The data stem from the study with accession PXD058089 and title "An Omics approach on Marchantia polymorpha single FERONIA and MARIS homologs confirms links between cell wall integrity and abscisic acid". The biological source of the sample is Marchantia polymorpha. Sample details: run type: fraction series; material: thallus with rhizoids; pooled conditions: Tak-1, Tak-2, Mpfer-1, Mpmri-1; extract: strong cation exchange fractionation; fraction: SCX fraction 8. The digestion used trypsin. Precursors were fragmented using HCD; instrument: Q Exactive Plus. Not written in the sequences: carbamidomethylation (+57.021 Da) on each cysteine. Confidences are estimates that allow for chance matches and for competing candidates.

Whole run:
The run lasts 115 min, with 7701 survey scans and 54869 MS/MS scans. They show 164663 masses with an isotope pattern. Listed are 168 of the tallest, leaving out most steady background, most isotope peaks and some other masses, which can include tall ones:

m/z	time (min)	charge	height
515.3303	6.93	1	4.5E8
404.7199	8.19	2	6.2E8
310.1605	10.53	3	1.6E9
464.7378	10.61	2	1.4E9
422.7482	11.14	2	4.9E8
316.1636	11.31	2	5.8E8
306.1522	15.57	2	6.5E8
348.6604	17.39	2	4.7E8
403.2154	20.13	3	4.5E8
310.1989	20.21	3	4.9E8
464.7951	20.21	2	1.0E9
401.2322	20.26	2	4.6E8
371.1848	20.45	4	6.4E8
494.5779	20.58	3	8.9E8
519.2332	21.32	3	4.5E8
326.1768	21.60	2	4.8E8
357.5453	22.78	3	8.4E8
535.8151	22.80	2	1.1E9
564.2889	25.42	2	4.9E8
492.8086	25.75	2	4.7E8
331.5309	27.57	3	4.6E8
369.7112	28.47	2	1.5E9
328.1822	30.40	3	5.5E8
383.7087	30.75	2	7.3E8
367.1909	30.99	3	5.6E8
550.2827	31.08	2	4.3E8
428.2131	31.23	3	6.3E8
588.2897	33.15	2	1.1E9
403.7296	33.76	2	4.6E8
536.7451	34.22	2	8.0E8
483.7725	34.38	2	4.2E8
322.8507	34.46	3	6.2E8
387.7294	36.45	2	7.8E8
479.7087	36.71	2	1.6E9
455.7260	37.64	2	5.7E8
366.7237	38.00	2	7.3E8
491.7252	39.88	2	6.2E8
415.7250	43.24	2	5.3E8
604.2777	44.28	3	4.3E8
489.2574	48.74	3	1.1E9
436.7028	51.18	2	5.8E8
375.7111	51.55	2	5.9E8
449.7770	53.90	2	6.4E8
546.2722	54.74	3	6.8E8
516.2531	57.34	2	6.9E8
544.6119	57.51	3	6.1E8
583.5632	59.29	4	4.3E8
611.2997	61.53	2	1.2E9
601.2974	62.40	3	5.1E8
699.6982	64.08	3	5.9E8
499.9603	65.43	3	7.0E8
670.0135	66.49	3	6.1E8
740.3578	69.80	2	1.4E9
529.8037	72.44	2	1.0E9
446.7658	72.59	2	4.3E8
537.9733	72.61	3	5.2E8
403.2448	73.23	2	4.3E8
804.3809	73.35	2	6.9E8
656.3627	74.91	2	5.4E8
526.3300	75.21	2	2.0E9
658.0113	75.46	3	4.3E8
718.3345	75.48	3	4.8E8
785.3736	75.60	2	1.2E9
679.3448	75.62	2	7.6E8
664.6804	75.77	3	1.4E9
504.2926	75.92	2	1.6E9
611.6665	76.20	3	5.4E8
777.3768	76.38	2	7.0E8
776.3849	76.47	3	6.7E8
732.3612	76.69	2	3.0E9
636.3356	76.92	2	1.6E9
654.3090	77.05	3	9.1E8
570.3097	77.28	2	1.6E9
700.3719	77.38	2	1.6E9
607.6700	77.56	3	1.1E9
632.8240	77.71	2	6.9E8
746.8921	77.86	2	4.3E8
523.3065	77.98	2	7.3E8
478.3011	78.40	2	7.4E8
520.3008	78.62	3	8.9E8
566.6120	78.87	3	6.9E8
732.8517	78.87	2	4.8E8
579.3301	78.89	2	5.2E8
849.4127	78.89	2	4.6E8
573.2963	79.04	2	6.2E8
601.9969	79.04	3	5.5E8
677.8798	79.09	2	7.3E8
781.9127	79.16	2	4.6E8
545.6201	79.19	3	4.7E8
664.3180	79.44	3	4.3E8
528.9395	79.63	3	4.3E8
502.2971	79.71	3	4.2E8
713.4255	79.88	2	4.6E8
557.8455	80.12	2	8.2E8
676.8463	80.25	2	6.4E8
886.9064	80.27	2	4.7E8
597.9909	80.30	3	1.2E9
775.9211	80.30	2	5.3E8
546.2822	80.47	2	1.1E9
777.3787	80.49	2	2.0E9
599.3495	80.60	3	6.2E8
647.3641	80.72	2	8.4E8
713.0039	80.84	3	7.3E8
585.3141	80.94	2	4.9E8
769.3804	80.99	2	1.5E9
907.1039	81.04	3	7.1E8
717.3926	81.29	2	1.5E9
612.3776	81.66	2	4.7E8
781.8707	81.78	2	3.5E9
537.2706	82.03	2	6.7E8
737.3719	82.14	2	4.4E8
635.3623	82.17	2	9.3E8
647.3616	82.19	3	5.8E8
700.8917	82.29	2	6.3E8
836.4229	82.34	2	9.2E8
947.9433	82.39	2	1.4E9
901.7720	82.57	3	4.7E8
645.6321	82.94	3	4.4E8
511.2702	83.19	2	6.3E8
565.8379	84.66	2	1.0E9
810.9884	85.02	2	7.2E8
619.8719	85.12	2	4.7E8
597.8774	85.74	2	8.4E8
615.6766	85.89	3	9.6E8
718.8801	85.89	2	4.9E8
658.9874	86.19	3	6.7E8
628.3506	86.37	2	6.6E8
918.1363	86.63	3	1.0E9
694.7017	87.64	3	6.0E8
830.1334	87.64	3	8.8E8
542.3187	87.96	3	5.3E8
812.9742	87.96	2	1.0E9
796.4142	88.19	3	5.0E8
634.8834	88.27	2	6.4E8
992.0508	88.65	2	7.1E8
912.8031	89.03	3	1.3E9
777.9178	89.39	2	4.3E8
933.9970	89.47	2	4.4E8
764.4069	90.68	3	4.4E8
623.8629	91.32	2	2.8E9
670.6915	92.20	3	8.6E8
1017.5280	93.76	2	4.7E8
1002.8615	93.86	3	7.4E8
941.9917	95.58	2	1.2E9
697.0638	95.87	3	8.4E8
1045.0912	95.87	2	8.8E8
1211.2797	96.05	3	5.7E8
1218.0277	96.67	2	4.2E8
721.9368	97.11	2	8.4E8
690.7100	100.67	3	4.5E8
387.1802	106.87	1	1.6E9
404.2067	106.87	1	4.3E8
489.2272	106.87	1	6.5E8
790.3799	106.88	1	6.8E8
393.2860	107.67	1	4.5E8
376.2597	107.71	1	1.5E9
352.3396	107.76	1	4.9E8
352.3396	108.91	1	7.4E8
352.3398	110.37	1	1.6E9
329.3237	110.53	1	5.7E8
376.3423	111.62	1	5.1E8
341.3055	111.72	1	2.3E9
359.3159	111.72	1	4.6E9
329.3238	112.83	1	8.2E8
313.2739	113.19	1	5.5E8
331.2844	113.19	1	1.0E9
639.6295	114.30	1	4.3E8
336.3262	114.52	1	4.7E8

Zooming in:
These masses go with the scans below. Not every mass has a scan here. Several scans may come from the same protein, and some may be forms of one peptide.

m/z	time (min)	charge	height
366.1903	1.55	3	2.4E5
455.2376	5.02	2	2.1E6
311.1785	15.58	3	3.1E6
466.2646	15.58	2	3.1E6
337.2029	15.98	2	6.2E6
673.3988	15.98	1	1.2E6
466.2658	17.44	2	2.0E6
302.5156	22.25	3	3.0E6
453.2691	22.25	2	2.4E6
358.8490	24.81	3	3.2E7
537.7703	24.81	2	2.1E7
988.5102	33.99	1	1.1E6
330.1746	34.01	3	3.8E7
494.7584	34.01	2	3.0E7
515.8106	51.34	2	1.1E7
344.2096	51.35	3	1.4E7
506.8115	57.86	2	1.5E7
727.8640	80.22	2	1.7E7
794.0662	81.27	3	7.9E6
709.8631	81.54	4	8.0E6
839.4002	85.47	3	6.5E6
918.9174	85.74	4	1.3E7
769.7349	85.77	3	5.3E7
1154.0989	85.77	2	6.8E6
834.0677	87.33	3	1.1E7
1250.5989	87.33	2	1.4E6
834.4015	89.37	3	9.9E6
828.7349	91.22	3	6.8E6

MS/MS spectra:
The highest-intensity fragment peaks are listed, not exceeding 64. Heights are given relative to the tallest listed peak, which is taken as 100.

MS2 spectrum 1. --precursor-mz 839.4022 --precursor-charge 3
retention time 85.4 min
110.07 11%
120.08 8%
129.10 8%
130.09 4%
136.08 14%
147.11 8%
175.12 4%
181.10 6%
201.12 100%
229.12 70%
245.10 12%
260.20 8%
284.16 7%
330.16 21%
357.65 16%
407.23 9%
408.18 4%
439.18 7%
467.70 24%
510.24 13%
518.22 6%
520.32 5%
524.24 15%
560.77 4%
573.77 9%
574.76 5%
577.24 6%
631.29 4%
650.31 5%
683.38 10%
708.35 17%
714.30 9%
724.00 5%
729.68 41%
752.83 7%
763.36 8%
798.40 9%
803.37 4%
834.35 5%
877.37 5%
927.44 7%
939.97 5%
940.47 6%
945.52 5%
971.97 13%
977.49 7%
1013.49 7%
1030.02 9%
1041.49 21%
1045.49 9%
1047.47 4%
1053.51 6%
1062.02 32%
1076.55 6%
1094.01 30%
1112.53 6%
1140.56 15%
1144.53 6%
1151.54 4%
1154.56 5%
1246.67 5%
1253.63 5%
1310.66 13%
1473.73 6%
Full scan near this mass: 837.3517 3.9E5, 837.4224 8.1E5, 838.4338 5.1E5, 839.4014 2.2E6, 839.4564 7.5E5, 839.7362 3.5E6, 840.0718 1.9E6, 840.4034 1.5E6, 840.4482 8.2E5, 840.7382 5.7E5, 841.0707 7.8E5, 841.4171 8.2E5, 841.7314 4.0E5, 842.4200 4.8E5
Ions assigned:
147.11	y1 +K
260.20	y2 +I
407.23	y3 +M(ox)
520.32	y4 +L
683.38	y5 +Y
798.40	y6 +D
927.44	y7 +E
1041.49	y8 +N
1140.56	y9 +V
1253.63	y10 +I
1310.66	y11 +G
1473.73	y12 +Y
971.97	y17^2
1045.49	y18^2 +M(ox)
1094.01	y19^2 +P
729.68	y19^3
1144.53	y20^2 +T
763.36	y20^3
229.12	b2 +DI
330.16	b3 +T
129.10	y1-H2O
130.09	y1-NH3
977.49	y8-CH4SO
1076.55	y9-CH4SO
1246.67	y11-CH4SO
939.97	y17-CH4SO^2
1013.49	y18-CH4SO^2
1062.02	y19-CH4SO^2
1112.53	y20-CH4SO^2
201.12	a2
245.10	int. PM(ox)
577.24	int. PM(ox)GGFA
110.07	imm. H
120.08	imm. F
136.08	imm. Y
940.47	y17-CH4SO^2 13C
Assignment: DITPM(ox)GGFAHYGIVNEDYLM(ox)IK [99%]

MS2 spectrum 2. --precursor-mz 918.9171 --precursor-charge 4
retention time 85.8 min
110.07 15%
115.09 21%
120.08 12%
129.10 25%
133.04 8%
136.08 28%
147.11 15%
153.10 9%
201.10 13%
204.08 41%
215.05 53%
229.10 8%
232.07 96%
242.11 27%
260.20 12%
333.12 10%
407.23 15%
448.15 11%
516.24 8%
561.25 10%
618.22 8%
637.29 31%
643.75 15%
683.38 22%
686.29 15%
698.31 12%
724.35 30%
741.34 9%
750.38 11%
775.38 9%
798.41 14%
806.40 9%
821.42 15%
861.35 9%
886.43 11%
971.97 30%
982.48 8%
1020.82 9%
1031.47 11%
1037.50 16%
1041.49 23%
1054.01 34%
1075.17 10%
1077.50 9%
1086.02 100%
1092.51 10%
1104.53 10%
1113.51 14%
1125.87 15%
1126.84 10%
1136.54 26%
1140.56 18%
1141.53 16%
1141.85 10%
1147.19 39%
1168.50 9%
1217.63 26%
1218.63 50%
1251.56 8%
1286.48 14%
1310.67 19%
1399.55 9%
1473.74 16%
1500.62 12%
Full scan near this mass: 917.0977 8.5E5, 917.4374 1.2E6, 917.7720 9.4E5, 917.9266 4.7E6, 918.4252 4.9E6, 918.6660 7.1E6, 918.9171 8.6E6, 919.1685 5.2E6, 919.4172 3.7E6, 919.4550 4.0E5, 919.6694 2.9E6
Ions assigned:
147.11	y1 +K
260.20	y2 +I
407.23	y3 +M(ox)
683.38	y5 +YL
798.41	y6 +D
1041.49	y8 +NE
1140.56	y9 +V
1310.67	y11 +GI
1473.74	y12 +Y
971.97	y17^2
1037.50	y18^2 +M
1086.02	y19^2 +P
724.35	y19^3
1136.54	y20^2 +T
982.48	y26^3
1020.82	y27^3 +D
1075.17	y28^3 +Y
1113.51	y29^3 +D
1147.19	y30^3 +T
232.07	b2 +AC
333.12	b3 +T
448.15	b4 +D
1286.48	b11
643.75	b11^2
1500.62	b13 +IT
129.10	y1-H2O
1077.50	y19-NH3^2
204.08	a2
201.10	int. PM-CO
229.10	int. PM
561.25	int. PMGGFA
110.07	imm. H
120.08	imm. F
133.04	imm. C(cam)
136.08	imm. Y
Assignment: ACTDYDTSEKDITPMGGFAHYGIVNEDYLM(ox)IK at M+2 [99%]

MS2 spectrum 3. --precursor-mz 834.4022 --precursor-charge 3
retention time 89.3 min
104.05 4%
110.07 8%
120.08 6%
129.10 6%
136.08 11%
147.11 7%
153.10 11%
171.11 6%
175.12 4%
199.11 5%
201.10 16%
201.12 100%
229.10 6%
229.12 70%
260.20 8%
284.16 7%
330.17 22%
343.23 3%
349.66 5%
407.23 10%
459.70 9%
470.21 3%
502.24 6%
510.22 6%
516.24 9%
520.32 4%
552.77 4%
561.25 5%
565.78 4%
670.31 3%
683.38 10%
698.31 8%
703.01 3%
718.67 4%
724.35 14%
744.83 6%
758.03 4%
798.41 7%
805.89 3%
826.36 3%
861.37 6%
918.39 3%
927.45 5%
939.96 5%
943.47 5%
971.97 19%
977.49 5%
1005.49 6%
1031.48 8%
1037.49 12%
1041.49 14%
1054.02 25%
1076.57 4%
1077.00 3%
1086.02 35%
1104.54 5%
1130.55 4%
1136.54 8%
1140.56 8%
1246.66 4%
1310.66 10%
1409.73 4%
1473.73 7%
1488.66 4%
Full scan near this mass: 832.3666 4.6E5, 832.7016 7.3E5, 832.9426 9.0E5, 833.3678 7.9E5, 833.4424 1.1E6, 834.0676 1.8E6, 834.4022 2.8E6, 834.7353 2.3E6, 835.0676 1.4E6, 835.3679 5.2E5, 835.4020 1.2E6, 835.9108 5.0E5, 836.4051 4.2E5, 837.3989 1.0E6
Ions assigned:
147.11	y1 +K
260.20	y2 +I
407.23	y3 +M(ox)
520.32	y4 +L
683.38	y5 +Y
798.41	y6 +D
927.45	y7 +E
1041.49	y8 +N
1140.56	y9 +V
1310.66	y11 +GI
1473.73	y12 +Y
805.89	y13^2 +H
943.47	y16^2 +GFA
971.97	y17^2 +G
1037.49	y18^2 +M
1086.02	y19^2 +P
724.35	y19^3
1136.54	y20^2 +T
758.03	y20^3
229.12	b2 +DI
330.17	b3 +T
129.10	y1-H2O
343.23	y3-CH4SO
977.49	y8-CH4SO
1246.66	y11-CH4SO
1409.73	y12-CH4SO
1005.49	y18-CH4SO^2
1054.02	y19-CH4SO^2
1104.54	y20-CH4SO^2
201.12	a2
171.11	int. GI
199.11	int. TP
201.10	int. PM-CO
229.10	int. PM
561.25	int. PMGGFA
104.05	imm. M
110.07	imm. H
120.08	imm. F
136.08	imm. Y
Assignment: DITPMGGFAHYGIVNEDYLM(ox)IK at M+1 [99%]

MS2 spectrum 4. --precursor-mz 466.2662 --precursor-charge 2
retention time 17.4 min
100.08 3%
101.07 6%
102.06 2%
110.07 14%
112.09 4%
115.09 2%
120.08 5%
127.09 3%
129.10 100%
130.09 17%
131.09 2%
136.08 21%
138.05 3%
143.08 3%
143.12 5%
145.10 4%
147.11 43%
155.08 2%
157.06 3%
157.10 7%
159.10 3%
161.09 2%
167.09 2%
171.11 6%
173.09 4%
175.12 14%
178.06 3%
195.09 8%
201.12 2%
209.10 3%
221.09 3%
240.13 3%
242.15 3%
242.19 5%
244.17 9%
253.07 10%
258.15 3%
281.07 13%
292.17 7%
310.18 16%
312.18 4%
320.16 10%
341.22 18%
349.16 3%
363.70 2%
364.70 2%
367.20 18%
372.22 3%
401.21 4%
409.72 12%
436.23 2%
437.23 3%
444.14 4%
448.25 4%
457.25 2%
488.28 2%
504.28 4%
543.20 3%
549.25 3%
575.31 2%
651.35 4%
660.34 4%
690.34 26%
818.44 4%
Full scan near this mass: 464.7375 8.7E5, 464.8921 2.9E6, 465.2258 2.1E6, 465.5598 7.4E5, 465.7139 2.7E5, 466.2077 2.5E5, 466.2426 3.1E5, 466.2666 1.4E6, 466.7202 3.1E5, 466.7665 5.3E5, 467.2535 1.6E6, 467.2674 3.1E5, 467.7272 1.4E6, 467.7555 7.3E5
Ions assigned:
147.11	y1 +K
244.17	y2 +P
341.22	y3 +P
504.28	y4 +Y
690.34	y6 +GE
818.44	y7 +K
409.72	y7^2
242.19	b2 +LK
129.10	y1-H2O
130.09	y1-NH3
401.21	y7-NH3^2
102.06	imm. E
136.08	imm. Y
Assignment: LKGEYPPK [99%]

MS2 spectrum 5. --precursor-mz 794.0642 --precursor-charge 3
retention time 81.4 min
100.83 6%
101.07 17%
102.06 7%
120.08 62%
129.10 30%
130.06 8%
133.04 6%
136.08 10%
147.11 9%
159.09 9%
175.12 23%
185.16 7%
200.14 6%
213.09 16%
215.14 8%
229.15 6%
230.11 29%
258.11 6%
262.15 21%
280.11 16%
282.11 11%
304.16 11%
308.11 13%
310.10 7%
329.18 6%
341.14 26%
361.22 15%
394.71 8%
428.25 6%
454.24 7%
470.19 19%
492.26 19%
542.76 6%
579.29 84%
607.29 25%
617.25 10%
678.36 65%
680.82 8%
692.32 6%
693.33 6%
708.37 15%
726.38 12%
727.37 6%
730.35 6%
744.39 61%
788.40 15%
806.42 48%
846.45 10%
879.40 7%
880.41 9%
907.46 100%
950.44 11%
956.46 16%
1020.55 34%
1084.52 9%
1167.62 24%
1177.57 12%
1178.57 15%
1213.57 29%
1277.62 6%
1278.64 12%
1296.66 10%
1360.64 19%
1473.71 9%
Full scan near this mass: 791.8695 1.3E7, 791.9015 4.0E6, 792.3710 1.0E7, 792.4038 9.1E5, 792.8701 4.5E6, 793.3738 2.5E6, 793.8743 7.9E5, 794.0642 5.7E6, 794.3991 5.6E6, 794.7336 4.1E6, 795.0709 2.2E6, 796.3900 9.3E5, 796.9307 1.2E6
Ions assigned:
175.12	y1 +R
262.15	y2 +S
361.22	y3 +V
492.26	y4 +M
579.29	y5 +S
678.36	y6 +V
806.42	y7 +Q
907.46	y8 +T
454.24	y8^2
1020.55	y9 +L
1167.62	y10 +F
1296.66	y11 +E
428.25	b4
744.39	b7 +STQ
956.46	b9 +PD
1084.52	b10 +Q
542.76	b10^2
1213.57	b11 +E
607.29	b11^2
1360.64	b12 +F
680.82	b12^2
1473.71	b13 +L
394.71	y7-H2O^2
1278.64	y11-H2O
726.38	b7-H2O
727.37	b7-NH3
213.09	int. PD
215.14	int. LT
230.11	int. TQ
258.11	int. QE
329.18	int. TQV
341.14	int. QPD
470.19	int. PDQE
617.25	int. PDQEF
101.07	imm. Q
102.06	imm. E
120.08	imm. F
Assignment: KLDASTQPDQEFLTQVSMVSR [99%]

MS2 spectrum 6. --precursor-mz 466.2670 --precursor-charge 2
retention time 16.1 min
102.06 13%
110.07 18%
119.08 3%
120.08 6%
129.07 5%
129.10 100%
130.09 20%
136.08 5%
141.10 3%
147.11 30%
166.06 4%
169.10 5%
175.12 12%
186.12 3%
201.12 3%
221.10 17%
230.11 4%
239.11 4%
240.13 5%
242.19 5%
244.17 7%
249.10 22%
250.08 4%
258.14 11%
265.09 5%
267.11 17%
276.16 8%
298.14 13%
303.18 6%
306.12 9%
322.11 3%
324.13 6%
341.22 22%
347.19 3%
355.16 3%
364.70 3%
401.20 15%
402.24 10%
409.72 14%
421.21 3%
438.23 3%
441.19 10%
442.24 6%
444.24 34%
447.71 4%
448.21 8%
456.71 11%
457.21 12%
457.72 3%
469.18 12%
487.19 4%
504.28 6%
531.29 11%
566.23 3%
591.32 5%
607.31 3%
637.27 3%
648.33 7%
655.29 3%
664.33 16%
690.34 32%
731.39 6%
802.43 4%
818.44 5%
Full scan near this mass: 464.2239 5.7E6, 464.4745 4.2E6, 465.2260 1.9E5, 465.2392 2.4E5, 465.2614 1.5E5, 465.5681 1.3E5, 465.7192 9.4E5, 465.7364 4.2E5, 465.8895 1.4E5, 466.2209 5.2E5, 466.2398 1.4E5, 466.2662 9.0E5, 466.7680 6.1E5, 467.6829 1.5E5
Same precursor as scan 4. The peaks in common include scan 4's b2, y1, y2, y3, y4, y6, y7 and y7^2.
Ions assigned:
147.11	y1 +K
244.17	y2 +P
341.22	y3 +P
504.28	y4 +Y
690.34	y6 +GE
818.44	y7 +K
409.72	y7^2
242.19	b2 +LK
591.32	b5 +GEY
129.10	y1-H2O
130.09	y1-NH3
102.06	imm. E
136.08	imm. Y
Assignment: LKGEYPPK [99%]

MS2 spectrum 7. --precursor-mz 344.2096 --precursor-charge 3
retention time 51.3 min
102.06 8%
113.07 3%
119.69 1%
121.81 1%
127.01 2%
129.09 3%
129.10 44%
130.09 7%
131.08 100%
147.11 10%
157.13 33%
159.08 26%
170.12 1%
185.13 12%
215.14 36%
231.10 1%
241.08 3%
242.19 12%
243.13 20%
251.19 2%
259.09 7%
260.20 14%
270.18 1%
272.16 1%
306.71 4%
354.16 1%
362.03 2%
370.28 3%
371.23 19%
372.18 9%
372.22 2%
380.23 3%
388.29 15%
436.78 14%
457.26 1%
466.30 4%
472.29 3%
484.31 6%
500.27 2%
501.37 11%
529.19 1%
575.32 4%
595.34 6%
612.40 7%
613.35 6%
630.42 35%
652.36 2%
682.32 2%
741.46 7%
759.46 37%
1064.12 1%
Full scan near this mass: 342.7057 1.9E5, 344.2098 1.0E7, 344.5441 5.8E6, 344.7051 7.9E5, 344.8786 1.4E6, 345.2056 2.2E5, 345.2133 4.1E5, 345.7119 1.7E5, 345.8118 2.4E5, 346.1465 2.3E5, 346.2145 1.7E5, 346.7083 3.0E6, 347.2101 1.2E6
Ions assigned:
147.11	y1 +K
260.20	y2 +L
388.29	y3 +K
501.37	y4 +I
251.19	y4^2
630.42	y5 +E
759.46	y6 +E
380.23	y6^2
436.78	y7^2 +L
472.29	y8^2 +A
159.08	b2 +SA
272.16	b3 +L
129.10	y1-H2O
130.09	y1-NH3
242.19	y2-H2O
370.28	y3-H2O
612.40	y5-H2O
306.71	y5-H2O^2
741.46	y6-H2O
371.23	y6-H2O^2
131.08	a2
157.13	int. AL-CO
185.13	int. AL
215.14	int. LE-CO
231.10	int. EE-CO
241.08	int. EE-H2O
243.13	int. LE
259.09	int. EE
354.16	int. LEE-H2O
372.18	int. LEE
484.31	int. EIKL
500.27	int. EEIK
102.06	imm. E
Assignment: SALEEIKLK [99%]

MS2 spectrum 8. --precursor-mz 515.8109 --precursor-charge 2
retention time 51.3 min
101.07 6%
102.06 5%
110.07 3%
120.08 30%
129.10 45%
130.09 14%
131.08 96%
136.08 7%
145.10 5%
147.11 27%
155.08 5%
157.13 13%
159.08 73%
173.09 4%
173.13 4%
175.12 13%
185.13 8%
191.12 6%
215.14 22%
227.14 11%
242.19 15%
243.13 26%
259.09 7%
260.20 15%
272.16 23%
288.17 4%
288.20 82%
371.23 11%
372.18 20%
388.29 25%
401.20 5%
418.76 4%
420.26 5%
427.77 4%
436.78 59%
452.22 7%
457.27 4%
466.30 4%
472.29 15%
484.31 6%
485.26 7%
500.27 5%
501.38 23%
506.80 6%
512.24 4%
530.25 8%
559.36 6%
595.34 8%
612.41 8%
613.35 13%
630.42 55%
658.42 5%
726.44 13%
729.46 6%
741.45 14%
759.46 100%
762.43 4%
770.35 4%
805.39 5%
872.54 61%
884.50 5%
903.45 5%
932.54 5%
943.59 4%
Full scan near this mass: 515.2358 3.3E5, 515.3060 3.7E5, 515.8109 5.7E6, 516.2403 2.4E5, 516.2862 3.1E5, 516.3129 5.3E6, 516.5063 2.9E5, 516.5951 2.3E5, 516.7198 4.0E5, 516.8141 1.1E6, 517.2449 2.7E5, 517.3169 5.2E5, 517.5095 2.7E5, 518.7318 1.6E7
The same neutral mass as scan 7, at another charge and at about the same time. The peaks in common include that scan's y1, y2, y3, y4, y5, y6, y7^2 and y8^2.
Ions assigned:
147.11	y1 +K
260.20	y2 +L
388.29	y3 +K
501.38	y4 +I
630.42	y5 +E
759.46	y6 +E
872.54	y7 +L
436.78	y7^2
943.59	y8 +A
472.29	y8^2
159.08	b2 +SA
272.16	b3 +L
401.20	b4 +E
530.25	b5 +E
884.50	b8 +IKL
129.10	y1-H2O
130.09	y1-NH3
242.19	y2-H2O
612.41	y5-H2O
741.45	y6-H2O
371.23	y6-H2O^2
427.77	y7-H2O^2
512.24	b5-H2O
131.08	a2
506.80	precursor-H2O^2
157.13	int. AL-CO
185.13	int. AL
215.14	int. LE-CO
243.13	int. LE
259.09	int. EE
372.18	int. LEE
484.31	int. EIKL
485.26	int. LEEI
500.27	int. EEIK
102.06	imm. E
Assignment: SALEEIKLK [99%]

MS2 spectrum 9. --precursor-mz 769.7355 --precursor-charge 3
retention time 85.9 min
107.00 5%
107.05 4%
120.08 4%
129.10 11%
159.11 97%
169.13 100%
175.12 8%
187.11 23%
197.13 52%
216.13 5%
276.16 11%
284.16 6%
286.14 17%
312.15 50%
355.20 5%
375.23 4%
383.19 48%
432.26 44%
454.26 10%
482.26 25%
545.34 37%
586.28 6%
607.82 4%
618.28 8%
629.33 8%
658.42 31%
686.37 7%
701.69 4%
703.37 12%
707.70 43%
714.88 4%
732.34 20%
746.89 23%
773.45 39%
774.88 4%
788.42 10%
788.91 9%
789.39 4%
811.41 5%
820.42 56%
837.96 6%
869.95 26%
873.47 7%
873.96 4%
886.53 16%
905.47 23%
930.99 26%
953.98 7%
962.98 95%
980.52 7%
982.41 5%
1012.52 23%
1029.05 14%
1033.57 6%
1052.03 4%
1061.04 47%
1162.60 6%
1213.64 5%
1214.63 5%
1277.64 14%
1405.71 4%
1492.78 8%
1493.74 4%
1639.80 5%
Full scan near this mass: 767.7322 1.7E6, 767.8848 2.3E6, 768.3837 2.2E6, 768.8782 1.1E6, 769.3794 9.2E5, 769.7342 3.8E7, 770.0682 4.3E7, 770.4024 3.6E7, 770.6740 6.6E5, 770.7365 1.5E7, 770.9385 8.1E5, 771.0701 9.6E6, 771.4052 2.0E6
Ions assigned:
175.12	y1 +R
276.16	y2 +T
375.23	y3 +V
432.26	y4 +G
545.34	y5 +I
658.42	y6 +I
773.45	y7 +D
886.53	y8 +I
1033.57	y9 +M(ox)
1162.60	y10 +E
1277.64	y11 +D
703.37	y12^2 +K
1492.78	y13 +S
746.89	y13^2
820.42	y14^2 +F
869.95	y15^2 +V
905.47	y16^2 +A
962.98	y17^2 +D
1012.52	y18^2 +V
1061.04	y19^2 +P
707.70	y19^3
187.11	b2 +SV
284.16	b3 +P
1213.64	y11-CH4SO
714.88	y13-CH4SO^2
788.42	y14-CH4SO^2
811.41	y14-H2O^2
837.96	y15-CH4SO^2
873.47	y16-CH4SO^2
930.99	y17-CH4SO^2
953.98	y17-H2O^2
980.52	y18-CH4SO^2
1029.05	y19-CH4SO^2
1052.03	y19-H2O^2
159.11	a2
169.13	int. VP-CO
197.13	int. VP
216.13	int. SK
286.14	int. VDA
312.15	int. PVD
383.19	int. PVDA
482.26	int. PVDAV
629.33	int. PVDAVF
120.08	imm. F
Assignment: SVPVDAVFSKDEM(ox)IDIIGVTR [99%]

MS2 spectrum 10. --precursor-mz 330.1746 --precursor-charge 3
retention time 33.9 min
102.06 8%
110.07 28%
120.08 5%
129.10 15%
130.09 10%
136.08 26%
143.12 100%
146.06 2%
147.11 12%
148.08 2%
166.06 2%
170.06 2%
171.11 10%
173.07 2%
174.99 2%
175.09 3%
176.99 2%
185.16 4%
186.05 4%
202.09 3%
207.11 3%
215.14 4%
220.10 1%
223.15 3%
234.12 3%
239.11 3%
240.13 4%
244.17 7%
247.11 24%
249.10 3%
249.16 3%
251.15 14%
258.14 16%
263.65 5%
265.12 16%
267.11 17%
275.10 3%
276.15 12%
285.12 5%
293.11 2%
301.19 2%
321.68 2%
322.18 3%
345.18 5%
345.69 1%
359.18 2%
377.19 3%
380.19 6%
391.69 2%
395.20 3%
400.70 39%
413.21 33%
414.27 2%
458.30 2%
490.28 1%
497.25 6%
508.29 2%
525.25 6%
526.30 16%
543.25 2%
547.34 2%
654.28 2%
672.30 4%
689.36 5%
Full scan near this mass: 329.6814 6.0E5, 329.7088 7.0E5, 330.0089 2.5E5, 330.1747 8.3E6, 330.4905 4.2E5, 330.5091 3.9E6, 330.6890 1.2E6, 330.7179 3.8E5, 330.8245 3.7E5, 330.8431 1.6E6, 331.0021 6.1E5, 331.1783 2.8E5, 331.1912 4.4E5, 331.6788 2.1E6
Ions assigned:
147.11	y1 +K
276.15	y2 +E
413.21	y3 +H
207.11	y3^2
526.30	y4 +L
263.65	y4^2
689.36	y5 +Y
345.18	y5^2
171.11	b2 +GL
129.10	y1-H2O
130.09	y1-NH3
258.14	y2-H2O
395.20	y3-H2O
508.29	y4-H2O
400.70	y6-H2O^2
143.12	a2
223.15	int. LH-CO
239.11	int. HE-CO
249.10	int. HE-H2O
251.15	int. LH
265.12	int. EY-CO
267.11	int. HE
275.10	int. EY-H2O
293.11	int. EY
380.19	int. LHE
543.25	int. EYLH
102.06	imm. E
110.07	imm. H
136.08	imm. Y
Assignment: GLEYLHEK [99%]

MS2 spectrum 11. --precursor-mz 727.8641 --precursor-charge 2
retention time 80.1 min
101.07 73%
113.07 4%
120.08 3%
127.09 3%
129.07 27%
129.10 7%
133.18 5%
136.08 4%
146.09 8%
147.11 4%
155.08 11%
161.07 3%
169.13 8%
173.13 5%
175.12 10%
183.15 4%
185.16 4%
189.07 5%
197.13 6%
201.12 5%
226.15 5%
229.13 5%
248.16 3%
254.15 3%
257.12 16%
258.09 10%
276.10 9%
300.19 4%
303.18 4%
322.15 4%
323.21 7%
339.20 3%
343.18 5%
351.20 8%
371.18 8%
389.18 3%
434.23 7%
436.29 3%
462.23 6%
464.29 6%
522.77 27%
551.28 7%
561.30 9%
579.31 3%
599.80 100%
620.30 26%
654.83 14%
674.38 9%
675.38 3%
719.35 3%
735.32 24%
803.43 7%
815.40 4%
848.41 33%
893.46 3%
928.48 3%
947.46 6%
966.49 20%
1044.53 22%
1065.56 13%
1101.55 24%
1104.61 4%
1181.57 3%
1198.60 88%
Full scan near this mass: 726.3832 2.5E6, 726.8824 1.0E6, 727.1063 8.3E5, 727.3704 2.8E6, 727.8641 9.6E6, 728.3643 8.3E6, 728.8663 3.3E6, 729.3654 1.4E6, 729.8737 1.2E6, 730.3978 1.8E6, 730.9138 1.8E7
Ions assigned:
175.12	y1 +R
303.18	y2 +Q
620.30	y4 +WM
735.32	y5 +D
848.41	y6 +L
1044.53	y8 +PV
522.77	y8^2
1101.55	y9 +G
551.28	y9^2
1198.60	y10 +P
599.80	y10^2
129.07	b2 +GA
257.12	b3 +Q
1181.57	y10-NH3
654.83	y11-H2O^2
101.07	a2
229.13	a3
719.35	precursor-NH3^2
127.09	int. PG-CO
155.08	int. PG
169.13	int. PV-CO
197.13	int. PV
254.15	int. GPV
351.20	int. PGPV
464.29	int. PGPVL
579.31	int. PGPVLD
Assignment: GAQPGPVLDWMQR [99%]

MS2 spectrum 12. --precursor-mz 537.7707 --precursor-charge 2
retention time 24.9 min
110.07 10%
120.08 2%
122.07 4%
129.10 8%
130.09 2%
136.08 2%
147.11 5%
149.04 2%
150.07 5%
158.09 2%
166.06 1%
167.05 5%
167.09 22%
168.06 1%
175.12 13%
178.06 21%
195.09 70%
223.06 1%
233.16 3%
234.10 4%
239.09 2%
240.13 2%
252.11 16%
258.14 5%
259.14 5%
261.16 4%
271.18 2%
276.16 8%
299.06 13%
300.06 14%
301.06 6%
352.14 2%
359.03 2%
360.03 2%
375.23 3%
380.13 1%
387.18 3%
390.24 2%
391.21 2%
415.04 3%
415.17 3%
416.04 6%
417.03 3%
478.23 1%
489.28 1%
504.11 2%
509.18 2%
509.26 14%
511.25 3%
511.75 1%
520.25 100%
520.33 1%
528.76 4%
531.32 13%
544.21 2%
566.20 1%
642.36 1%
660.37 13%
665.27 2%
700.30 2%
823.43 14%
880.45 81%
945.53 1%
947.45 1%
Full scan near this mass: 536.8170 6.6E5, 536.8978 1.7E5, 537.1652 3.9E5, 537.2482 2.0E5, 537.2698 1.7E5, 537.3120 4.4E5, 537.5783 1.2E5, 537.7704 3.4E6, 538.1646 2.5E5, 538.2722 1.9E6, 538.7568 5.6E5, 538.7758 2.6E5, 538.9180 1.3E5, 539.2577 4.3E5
Ions assigned:
175.12	y1 +R
375.23	y3 +VT
531.32	y5 +GV
660.37	y6 +E
823.43	y7 +Y
880.45	y8 +G
509.26	y9^2 +H
195.09	b2 +GH
252.11	b3 +G
415.17	b4 +Y
544.21	b5 +E
700.30	b7 +GV
158.09	y1-NH3
642.36	y6-H2O
234.10	b3-H2O
167.09	a2
387.18	a4
110.07	imm. H
136.08	imm. Y
Assignment: GHGYEGVVTR [99%]

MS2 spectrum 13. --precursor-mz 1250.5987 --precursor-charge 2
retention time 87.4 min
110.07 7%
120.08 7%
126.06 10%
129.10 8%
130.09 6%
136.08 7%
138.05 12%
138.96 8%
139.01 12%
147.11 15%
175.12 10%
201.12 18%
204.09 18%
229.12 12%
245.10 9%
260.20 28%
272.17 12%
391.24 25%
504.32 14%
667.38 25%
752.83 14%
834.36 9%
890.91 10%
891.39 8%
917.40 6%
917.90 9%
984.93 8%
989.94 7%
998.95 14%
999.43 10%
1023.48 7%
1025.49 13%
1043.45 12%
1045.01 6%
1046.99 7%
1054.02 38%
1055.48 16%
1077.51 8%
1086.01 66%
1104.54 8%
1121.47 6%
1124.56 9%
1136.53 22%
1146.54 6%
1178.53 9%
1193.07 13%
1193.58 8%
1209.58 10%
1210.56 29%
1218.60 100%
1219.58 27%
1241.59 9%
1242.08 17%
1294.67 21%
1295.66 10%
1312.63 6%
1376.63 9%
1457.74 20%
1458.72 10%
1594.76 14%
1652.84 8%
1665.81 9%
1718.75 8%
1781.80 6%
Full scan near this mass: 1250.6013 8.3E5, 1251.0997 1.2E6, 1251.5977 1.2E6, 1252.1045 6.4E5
Compared with scan 1, the neutral mass is about 16.00 Da lighter. The peaks in common include that scan's b2, y1 and y2. Moved by the same mass: that scan's y3 to 391.24, y4 to 504.32, y5 to 667.38, y8 to 1025.49, y9 to 1124.56.
Ions assigned:
147.11	y1 +K
260.20	y2 +I
391.24	y3 +M
504.32	y4 +L
667.38	y5 +Y
1025.49	y8 +NED
1124.56	y9 +V
1294.67	y11 +GI
1457.74	y12 +Y
1665.81	y14 +AH
1086.01	y19^2
1136.53	y20^2 +T
1193.07	y21^2 +I
229.12	b2 +DI
1043.45	b10
1376.63	b13 +YGI
1718.75	b16 +VNE
917.40	b17^2 +D
998.95	b18^2 +Y
1055.48	b19^2 +L
129.10	y1-H2O
130.09	y1-NH3
1054.02	y19-CH4SO^2
1077.51	y19-NH3^2
1104.54	y20-CH4SO^2
1312.63	b13-CH4SO
989.94	b18-H2O^2
201.12	a2
1218.60	precursor-CH4SO^2
1241.59	precursor-H2O^2
1242.08	precursor-NH3^2
245.10	int. PM(ox)
110.07	imm. H
120.08	imm. F
136.08	imm. Y
917.90	b17^2 13C
Assignment: DITPM(ox)GGFAHYGIVNEDYLMIK [99%]

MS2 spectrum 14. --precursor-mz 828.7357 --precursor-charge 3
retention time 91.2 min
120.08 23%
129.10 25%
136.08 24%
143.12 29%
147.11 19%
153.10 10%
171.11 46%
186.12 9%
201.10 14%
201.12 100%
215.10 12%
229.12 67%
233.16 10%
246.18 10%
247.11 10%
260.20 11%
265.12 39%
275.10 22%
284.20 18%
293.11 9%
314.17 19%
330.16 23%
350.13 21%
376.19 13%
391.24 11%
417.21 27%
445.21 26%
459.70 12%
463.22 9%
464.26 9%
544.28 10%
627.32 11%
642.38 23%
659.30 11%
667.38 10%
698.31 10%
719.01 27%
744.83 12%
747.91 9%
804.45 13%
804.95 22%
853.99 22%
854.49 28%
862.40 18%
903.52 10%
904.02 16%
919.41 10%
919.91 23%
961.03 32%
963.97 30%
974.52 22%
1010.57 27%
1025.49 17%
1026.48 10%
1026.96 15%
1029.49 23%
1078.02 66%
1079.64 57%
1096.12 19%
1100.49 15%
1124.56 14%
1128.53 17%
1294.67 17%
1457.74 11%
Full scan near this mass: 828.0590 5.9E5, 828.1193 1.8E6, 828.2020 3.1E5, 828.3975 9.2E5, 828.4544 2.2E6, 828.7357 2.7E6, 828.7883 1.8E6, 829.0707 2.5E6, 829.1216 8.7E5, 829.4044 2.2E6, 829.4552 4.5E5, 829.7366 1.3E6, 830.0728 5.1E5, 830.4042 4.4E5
Against scan 13, the neutral mass is about 16.00 Da lighter. Recurring here: scan 13's y1, y2, y3, y5, y8, y9, y11 and y12. Shifted by that mass, divided by the ion's charge: that scan's y19^2 to 1078.02, y20^2 to 1128.53.
Ions assigned:
147.11	y1 +K
260.20	y2 +I
391.24	y3 +M
667.38	y5 +YL
1025.49	y8 +NED
1124.56	y9 +V
1294.67	y11 +GI
1457.74	y12 +Y
963.97	y17^2
1029.49	y18^2 +M
1078.02	y19^2 +P
719.01	y19^3
1128.53	y20^2 +T
229.12	b2 +DI
330.16	b3 +T
129.10	y1-H2O
201.12	a2
120.08	imm. F
136.08	imm. Y
Assignment: DITPMGGFAHYGIVNEDYLMIK [99%]

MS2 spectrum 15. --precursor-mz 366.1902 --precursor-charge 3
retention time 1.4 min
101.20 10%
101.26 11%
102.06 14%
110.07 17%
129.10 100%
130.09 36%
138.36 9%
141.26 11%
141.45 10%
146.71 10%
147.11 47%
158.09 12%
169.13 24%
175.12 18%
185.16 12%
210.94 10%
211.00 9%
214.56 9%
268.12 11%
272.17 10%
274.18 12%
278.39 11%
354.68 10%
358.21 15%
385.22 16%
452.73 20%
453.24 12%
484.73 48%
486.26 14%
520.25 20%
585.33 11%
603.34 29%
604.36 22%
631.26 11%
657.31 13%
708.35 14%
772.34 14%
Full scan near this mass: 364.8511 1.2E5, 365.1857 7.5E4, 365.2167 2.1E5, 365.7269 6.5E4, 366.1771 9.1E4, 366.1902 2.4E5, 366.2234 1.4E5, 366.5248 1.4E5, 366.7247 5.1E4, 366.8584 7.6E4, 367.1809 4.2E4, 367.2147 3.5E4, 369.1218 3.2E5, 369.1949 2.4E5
Ions assigned:
175.12	y1 +R
272.17	y2 +P
520.25	y4 +TM(ox)
657.31	y5 +H
772.34	y6 +D
484.73	y8^2 +PV
158.09	y1-NH3
452.73	y8-CH4SO^2
110.07	imm. H
Assignment: KPVDHTM(ox)PR [99%]

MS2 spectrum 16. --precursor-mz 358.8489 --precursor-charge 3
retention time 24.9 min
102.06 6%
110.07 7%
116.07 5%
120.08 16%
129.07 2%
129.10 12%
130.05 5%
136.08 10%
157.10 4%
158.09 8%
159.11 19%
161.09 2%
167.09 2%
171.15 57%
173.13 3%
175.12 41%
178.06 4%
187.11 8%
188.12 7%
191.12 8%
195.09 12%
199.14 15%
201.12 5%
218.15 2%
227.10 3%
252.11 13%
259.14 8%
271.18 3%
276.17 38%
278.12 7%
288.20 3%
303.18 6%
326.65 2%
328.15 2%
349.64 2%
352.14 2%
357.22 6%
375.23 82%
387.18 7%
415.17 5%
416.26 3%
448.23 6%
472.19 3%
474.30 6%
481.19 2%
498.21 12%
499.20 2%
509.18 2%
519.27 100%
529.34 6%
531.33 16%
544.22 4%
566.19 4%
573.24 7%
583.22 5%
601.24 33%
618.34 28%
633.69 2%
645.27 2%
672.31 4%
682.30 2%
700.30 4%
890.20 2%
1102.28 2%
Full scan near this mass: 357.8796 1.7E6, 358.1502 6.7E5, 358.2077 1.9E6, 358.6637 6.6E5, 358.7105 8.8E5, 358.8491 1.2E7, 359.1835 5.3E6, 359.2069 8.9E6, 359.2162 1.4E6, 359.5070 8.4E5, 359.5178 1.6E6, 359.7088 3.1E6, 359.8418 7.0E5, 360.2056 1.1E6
The same neutral mass as scan 12, in a different charge state and at about the same time. Shared peaks include that scan's b2, b3, b4, b5, b7, y1, y3 and y5.
Ions assigned:
175.12	y1 +R
276.17	y2 +T
375.23	y3 +V
188.12	y3^2
474.30	y4 +V
531.33	y5 +G
195.09	b2 +GH
252.11	b3 +G
415.17	b4 +Y
544.22	b5 +E
601.24	b6 +G
700.30	b7 +V
158.09	y1-NH3
259.14	y2-NH3
357.22	y3-H2O
583.22	b6-H2O
167.09	a2
387.18	a4
573.24	a6
672.31	a7
129.10	int. GV-CO
157.10	int. GV
171.15	int. VV-CO
173.13	int. VT-CO
199.14	int. VV
201.12	int. VT
102.06	imm. E
110.07	imm. H
136.08	imm. Y
Assignment: GHGYEGVVTR [99%]

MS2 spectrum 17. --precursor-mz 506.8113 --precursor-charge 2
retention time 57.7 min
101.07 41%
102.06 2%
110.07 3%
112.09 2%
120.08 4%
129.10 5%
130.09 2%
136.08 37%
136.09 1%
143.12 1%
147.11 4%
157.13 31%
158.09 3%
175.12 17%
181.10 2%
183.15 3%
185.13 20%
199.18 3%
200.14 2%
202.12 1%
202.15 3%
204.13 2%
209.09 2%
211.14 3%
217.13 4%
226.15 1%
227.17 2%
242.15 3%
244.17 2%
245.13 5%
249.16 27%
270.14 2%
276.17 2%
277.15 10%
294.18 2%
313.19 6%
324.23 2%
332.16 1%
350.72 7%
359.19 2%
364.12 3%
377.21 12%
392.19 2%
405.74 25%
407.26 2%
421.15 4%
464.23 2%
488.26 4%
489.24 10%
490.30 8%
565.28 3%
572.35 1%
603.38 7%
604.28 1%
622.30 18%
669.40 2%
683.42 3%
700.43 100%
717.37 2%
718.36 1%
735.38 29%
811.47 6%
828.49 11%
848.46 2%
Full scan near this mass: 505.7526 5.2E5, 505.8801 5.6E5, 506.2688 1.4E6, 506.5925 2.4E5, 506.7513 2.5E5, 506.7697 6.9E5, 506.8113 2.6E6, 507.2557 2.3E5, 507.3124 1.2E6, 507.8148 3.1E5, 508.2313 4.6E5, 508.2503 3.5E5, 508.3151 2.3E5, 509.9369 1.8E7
Ions assigned:
175.12	y1 +R
276.17	y2 +T
377.21	y3 +T
490.30	y4 +L
603.38	y5 +L
700.43	y6 +P
350.72	y6^2
828.49	y7 +Q
185.13	b2 +AL
313.19	b3 +Q
158.09	y1-NH3
811.47	y7-NH3
405.74	y7-H2O^2
157.13	a2
183.15	int. PL-CO
199.18	int. LL-CO
211.14	int. PL
227.17	int. LL
242.15	int. LQ
324.23	int. PLL
101.07	imm. Q
112.09	imm. R-NH3
Assignment: ALQPLLTTR [99%]

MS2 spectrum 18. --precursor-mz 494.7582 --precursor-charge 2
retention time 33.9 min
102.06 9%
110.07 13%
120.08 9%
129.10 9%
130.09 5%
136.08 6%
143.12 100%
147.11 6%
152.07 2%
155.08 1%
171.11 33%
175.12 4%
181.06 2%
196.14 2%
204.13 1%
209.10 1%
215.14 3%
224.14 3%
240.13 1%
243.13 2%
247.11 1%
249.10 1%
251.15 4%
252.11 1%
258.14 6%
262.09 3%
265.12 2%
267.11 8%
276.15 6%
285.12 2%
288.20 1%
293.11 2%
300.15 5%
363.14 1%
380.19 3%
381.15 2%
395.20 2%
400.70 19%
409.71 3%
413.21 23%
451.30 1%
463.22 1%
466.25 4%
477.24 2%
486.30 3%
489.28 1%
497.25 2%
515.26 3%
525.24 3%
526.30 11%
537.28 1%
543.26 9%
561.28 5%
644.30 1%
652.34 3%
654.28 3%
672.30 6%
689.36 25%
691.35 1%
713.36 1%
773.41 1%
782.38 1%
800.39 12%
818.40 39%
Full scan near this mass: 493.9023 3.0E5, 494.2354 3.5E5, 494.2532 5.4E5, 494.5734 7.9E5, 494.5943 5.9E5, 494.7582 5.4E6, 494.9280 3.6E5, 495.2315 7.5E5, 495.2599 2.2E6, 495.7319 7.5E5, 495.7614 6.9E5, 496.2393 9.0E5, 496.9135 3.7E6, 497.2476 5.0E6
Same neutral mass as scan 10, in a different charge state and at about the same time. Shared peaks include scan 10's b2, y1, y2, y3, y4 and y5.
Ions assigned:
147.11	y1 +K
276.15	y2 +E
413.21	y3 +H
526.30	y4 +L
689.36	y5 +Y
818.40	y6 +E
409.71	y6^2
466.25	y7^2 +L
171.11	b2 +GL
300.15	b3 +E
463.22	b4 +Y
713.36	b6 +LH
129.10	y1-H2O
130.09	y1-NH3
258.14	y2-H2O
395.20	y3-H2O
800.39	y6-H2O
400.70	y6-H2O^2
143.12	a2
215.14	int. LE-CO
243.13	int. LE
249.10	int. HE-H2O
251.15	int. LH
265.12	int. EY-CO
267.11	int. HE
293.11	int. EY
380.19	int. LHE
543.26	int. EYLH
102.06	imm. E
110.07	imm. H
136.08	imm. Y
Assignment: GLEYLHEK [99%]

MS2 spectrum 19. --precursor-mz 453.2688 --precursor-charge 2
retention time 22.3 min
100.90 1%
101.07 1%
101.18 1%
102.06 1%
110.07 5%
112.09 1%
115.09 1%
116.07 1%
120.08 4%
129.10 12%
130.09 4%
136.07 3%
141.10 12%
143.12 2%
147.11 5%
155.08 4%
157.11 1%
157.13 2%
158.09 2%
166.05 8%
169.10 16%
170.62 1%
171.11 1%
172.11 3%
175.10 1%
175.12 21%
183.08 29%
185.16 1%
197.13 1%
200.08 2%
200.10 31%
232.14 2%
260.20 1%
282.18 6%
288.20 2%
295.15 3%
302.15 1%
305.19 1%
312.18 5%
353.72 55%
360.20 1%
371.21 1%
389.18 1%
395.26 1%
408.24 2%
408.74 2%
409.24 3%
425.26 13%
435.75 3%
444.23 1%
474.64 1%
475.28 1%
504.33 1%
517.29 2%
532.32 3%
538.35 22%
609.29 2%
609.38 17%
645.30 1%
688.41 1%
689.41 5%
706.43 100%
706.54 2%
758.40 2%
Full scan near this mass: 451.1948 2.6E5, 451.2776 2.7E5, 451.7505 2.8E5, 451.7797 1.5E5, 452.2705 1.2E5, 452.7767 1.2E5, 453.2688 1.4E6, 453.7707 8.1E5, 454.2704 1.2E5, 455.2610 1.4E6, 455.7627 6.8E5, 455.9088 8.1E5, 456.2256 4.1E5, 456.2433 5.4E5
Ions assigned:
175.12	y1 +R
312.18	y2 +H
425.26	y3 +I
538.35	y4 +I
609.38	y5 +A
706.43	y6 +P
353.72	y6^2
200.10	b2 +AQ
157.11	y1-H2O
158.09	y1-NH3
295.15	y2-NH3
689.41	y6-NH3
409.24	y7-NH3^2
183.08	b2-NH3
172.11	a2
141.10	int. PA-CO
169.10	int. PA
282.18	int. PAI
532.32	int. PAIIH
101.07	imm. Q
110.07	imm. H
112.09	imm. R-NH3
Assignment: AQPAIIHR [99%]

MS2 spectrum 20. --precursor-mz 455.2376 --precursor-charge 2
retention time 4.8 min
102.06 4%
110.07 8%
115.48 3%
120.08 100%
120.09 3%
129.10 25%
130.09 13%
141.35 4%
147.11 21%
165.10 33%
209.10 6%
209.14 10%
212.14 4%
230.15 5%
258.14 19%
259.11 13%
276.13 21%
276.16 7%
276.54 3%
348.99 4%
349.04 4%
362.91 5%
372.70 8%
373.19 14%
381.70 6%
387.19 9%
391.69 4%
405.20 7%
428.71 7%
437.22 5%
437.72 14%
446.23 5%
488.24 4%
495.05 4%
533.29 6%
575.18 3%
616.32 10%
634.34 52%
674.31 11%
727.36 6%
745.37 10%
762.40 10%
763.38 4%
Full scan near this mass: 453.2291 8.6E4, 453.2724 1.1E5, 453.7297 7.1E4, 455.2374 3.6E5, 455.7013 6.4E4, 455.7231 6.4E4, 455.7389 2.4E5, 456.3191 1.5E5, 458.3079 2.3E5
Ions assigned:
147.11	y1 +K
276.16	y2 +E
405.20	y3 +E
533.29	y4 +K
634.34	y5 +T
762.40	y6 +Q
381.70	y6^2
276.13	b2 +FQ
129.10	y1-H2O
130.09	y1-NH3
258.14	y2-H2O
387.19	y3-H2O
616.32	y5-H2O
745.37	y6-NH3
372.70	y6-H2O^2
373.19	y6-NH3^2
259.11	b2-NH3
446.23	precursor-H2O^2
212.14	int. TK-H2O
230.15	int. TK
488.24	int. TKEE
102.06	imm. E
120.08	imm. F
Assignment: FQTKEEK [99%]

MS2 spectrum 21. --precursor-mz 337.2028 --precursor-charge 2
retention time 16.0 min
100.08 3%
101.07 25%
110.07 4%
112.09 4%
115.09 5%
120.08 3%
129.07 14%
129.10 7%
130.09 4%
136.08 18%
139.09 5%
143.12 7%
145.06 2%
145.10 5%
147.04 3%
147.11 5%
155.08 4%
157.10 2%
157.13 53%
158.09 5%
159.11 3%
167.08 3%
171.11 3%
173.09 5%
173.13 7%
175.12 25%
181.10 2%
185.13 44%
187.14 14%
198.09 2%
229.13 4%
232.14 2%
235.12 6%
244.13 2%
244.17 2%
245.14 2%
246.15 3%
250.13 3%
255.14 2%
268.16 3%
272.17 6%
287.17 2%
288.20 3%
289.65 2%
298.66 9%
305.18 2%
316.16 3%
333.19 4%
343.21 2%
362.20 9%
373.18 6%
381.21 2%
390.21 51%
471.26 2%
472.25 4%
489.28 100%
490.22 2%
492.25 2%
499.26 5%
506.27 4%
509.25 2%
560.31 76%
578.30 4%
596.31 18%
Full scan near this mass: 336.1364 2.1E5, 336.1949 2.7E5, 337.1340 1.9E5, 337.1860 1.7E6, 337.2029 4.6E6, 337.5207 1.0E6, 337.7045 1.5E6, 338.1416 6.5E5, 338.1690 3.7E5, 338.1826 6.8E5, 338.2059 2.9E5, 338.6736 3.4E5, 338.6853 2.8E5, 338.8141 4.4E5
Ions assigned:
175.12	y1 +R
246.15	y2 +A
333.19	y3 +S
390.21	y4 +G
489.28	y5 +V
245.14	y5^2
560.31	y6 +A
185.13	b2 +IA
158.09	y1-NH3
229.13	y2-NH3
316.16	y3-NH3
373.18	y4-NH3
472.25	y5-NH3
157.13	a2
129.10	int. VG-CO
143.12	int. AV-CO
145.06	int. GS
157.10	int. VG
171.11	int. AV
244.13	int. VGS
112.09	imm. R-NH3
Assignment: IAVGSAR [99%]
Looks chimeric with: GAATLPHGTGK/3 at m/z 337.19, with b2 129.07, y1 147.11, y3 305.18, y4 362.20, y5 499.26, y6 596.31

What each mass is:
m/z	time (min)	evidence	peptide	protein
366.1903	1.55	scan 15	KPVDHTM(ox)PR	Protein kinase domain-containing protein (A0AAF6C0T5)
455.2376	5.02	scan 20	FQTKEEK	Ribosomal protein L3 (A0A176VDP4)
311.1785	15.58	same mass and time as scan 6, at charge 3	LKGEYPPK	Protein kinase domain-containing protein (A0AAF6C0T5)
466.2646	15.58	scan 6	LKGEYPPK	Protein kinase domain-containing protein (A0AAF6C0T5)
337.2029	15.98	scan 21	IAVGSAR	Protein kinase domain-containing protein (A0AAF6C0T5)
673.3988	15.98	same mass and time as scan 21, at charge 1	IAVGSAR	Protein kinase domain-containing protein (A0AAF6C0T5)
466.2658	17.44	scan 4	LKGEYPPK	Protein kinase domain-containing protein (A0AAF6C0T5)
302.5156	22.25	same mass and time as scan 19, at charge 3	AQPAIIHR	Protein kinase domain-containing protein (A0AAF6C0T5)
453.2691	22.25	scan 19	AQPAIIHR	Protein kinase domain-containing protein (A0AAF6C0T5)
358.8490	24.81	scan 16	GHGYEGVVTR	Ribosomal protein L3 (A0A176VDP4)
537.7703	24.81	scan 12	GHGYEGVVTR	Ribosomal protein L3 (A0A176VDP4)
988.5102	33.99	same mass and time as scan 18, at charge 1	GLEYLHEK	Protein kinase domain-containing protein (A0AAF6C0T5)
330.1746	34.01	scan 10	GLEYLHEK	Protein kinase domain-containing protein (A0AAF6C0T5)
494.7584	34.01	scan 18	GLEYLHEK	Protein kinase domain-containing protein (A0AAF6C0T5)
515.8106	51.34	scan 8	SALEEIKLK	Ribosomal protein L3 (A0A176VDP4)
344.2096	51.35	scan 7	SALEEIKLK	Ribosomal protein L3 (A0A176VDP4)
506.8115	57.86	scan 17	ALQPLLTTR	Protein kinase domain-containing protein (A0AAF6C0T5)
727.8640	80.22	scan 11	GAQPGPVLDWMQR	Protein kinase domain-containing protein (A0AAF6C0T5)
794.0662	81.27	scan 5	KLDASTQPDQEFLTQVSMVSR	Protein kinase domain-containing protein (A0AAF6C0T5)
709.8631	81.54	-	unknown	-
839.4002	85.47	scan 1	DITPM(ox)GGFAHYGIVNEDYLM(ox)IK	Ribosomal protein L3 (A0A176VDP4)
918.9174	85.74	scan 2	ACTDYDTSEKDITPMGGFAHYGIVNEDYLM(ox)IK at M+2	Ribosomal protein L3 (A0A176VDP4)
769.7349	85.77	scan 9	SVPVDAVFSKDEM(ox)IDIIGVTR	Ribosomal protein L3 (A0A176VDP4)
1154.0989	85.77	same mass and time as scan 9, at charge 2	SVPVDAVFSKDEM(ox)IDIIGVTR	Ribosomal protein L3 (A0A176VDP4)
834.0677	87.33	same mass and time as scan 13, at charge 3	DITPM(ox)GGFAHYGIVNEDYLMIK	Ribosomal protein L3 (A0A176VDP4)
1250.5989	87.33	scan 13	DITPM(ox)GGFAHYGIVNEDYLMIK	Ribosomal protein L3 (A0A176VDP4)
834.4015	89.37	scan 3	DITPMGGFAHYGIVNEDYLM(ox)IK at M+1	Ribosomal protein L3 (A0A176VDP4)
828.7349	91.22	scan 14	DITPMGGFAHYGIVNEDYLMIK	Ribosomal protein L3 (A0A176VDP4)

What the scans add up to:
- Scans 1, 2, 3, 7, 8, 9, 12, 13, 14, 16 and 20: 6 peptides of Ribosomal protein L3 (AXG93_461s1200, A0A176VDP4). These scans cover residues 205-235, 298-329, 353-361 and 374-380 of its 389 residues.
- Scans 4, 5, 6, 10, 11, 15, 17, 18, 19 and 21: 8 peptides of Protein kinase domain-containing protein (Mp_7g17560, A0AAF6C0T5). These scans cover residues 103-123, 166-178, 181-203, 279-287, 313-320 and 349-357 of its 369 residues.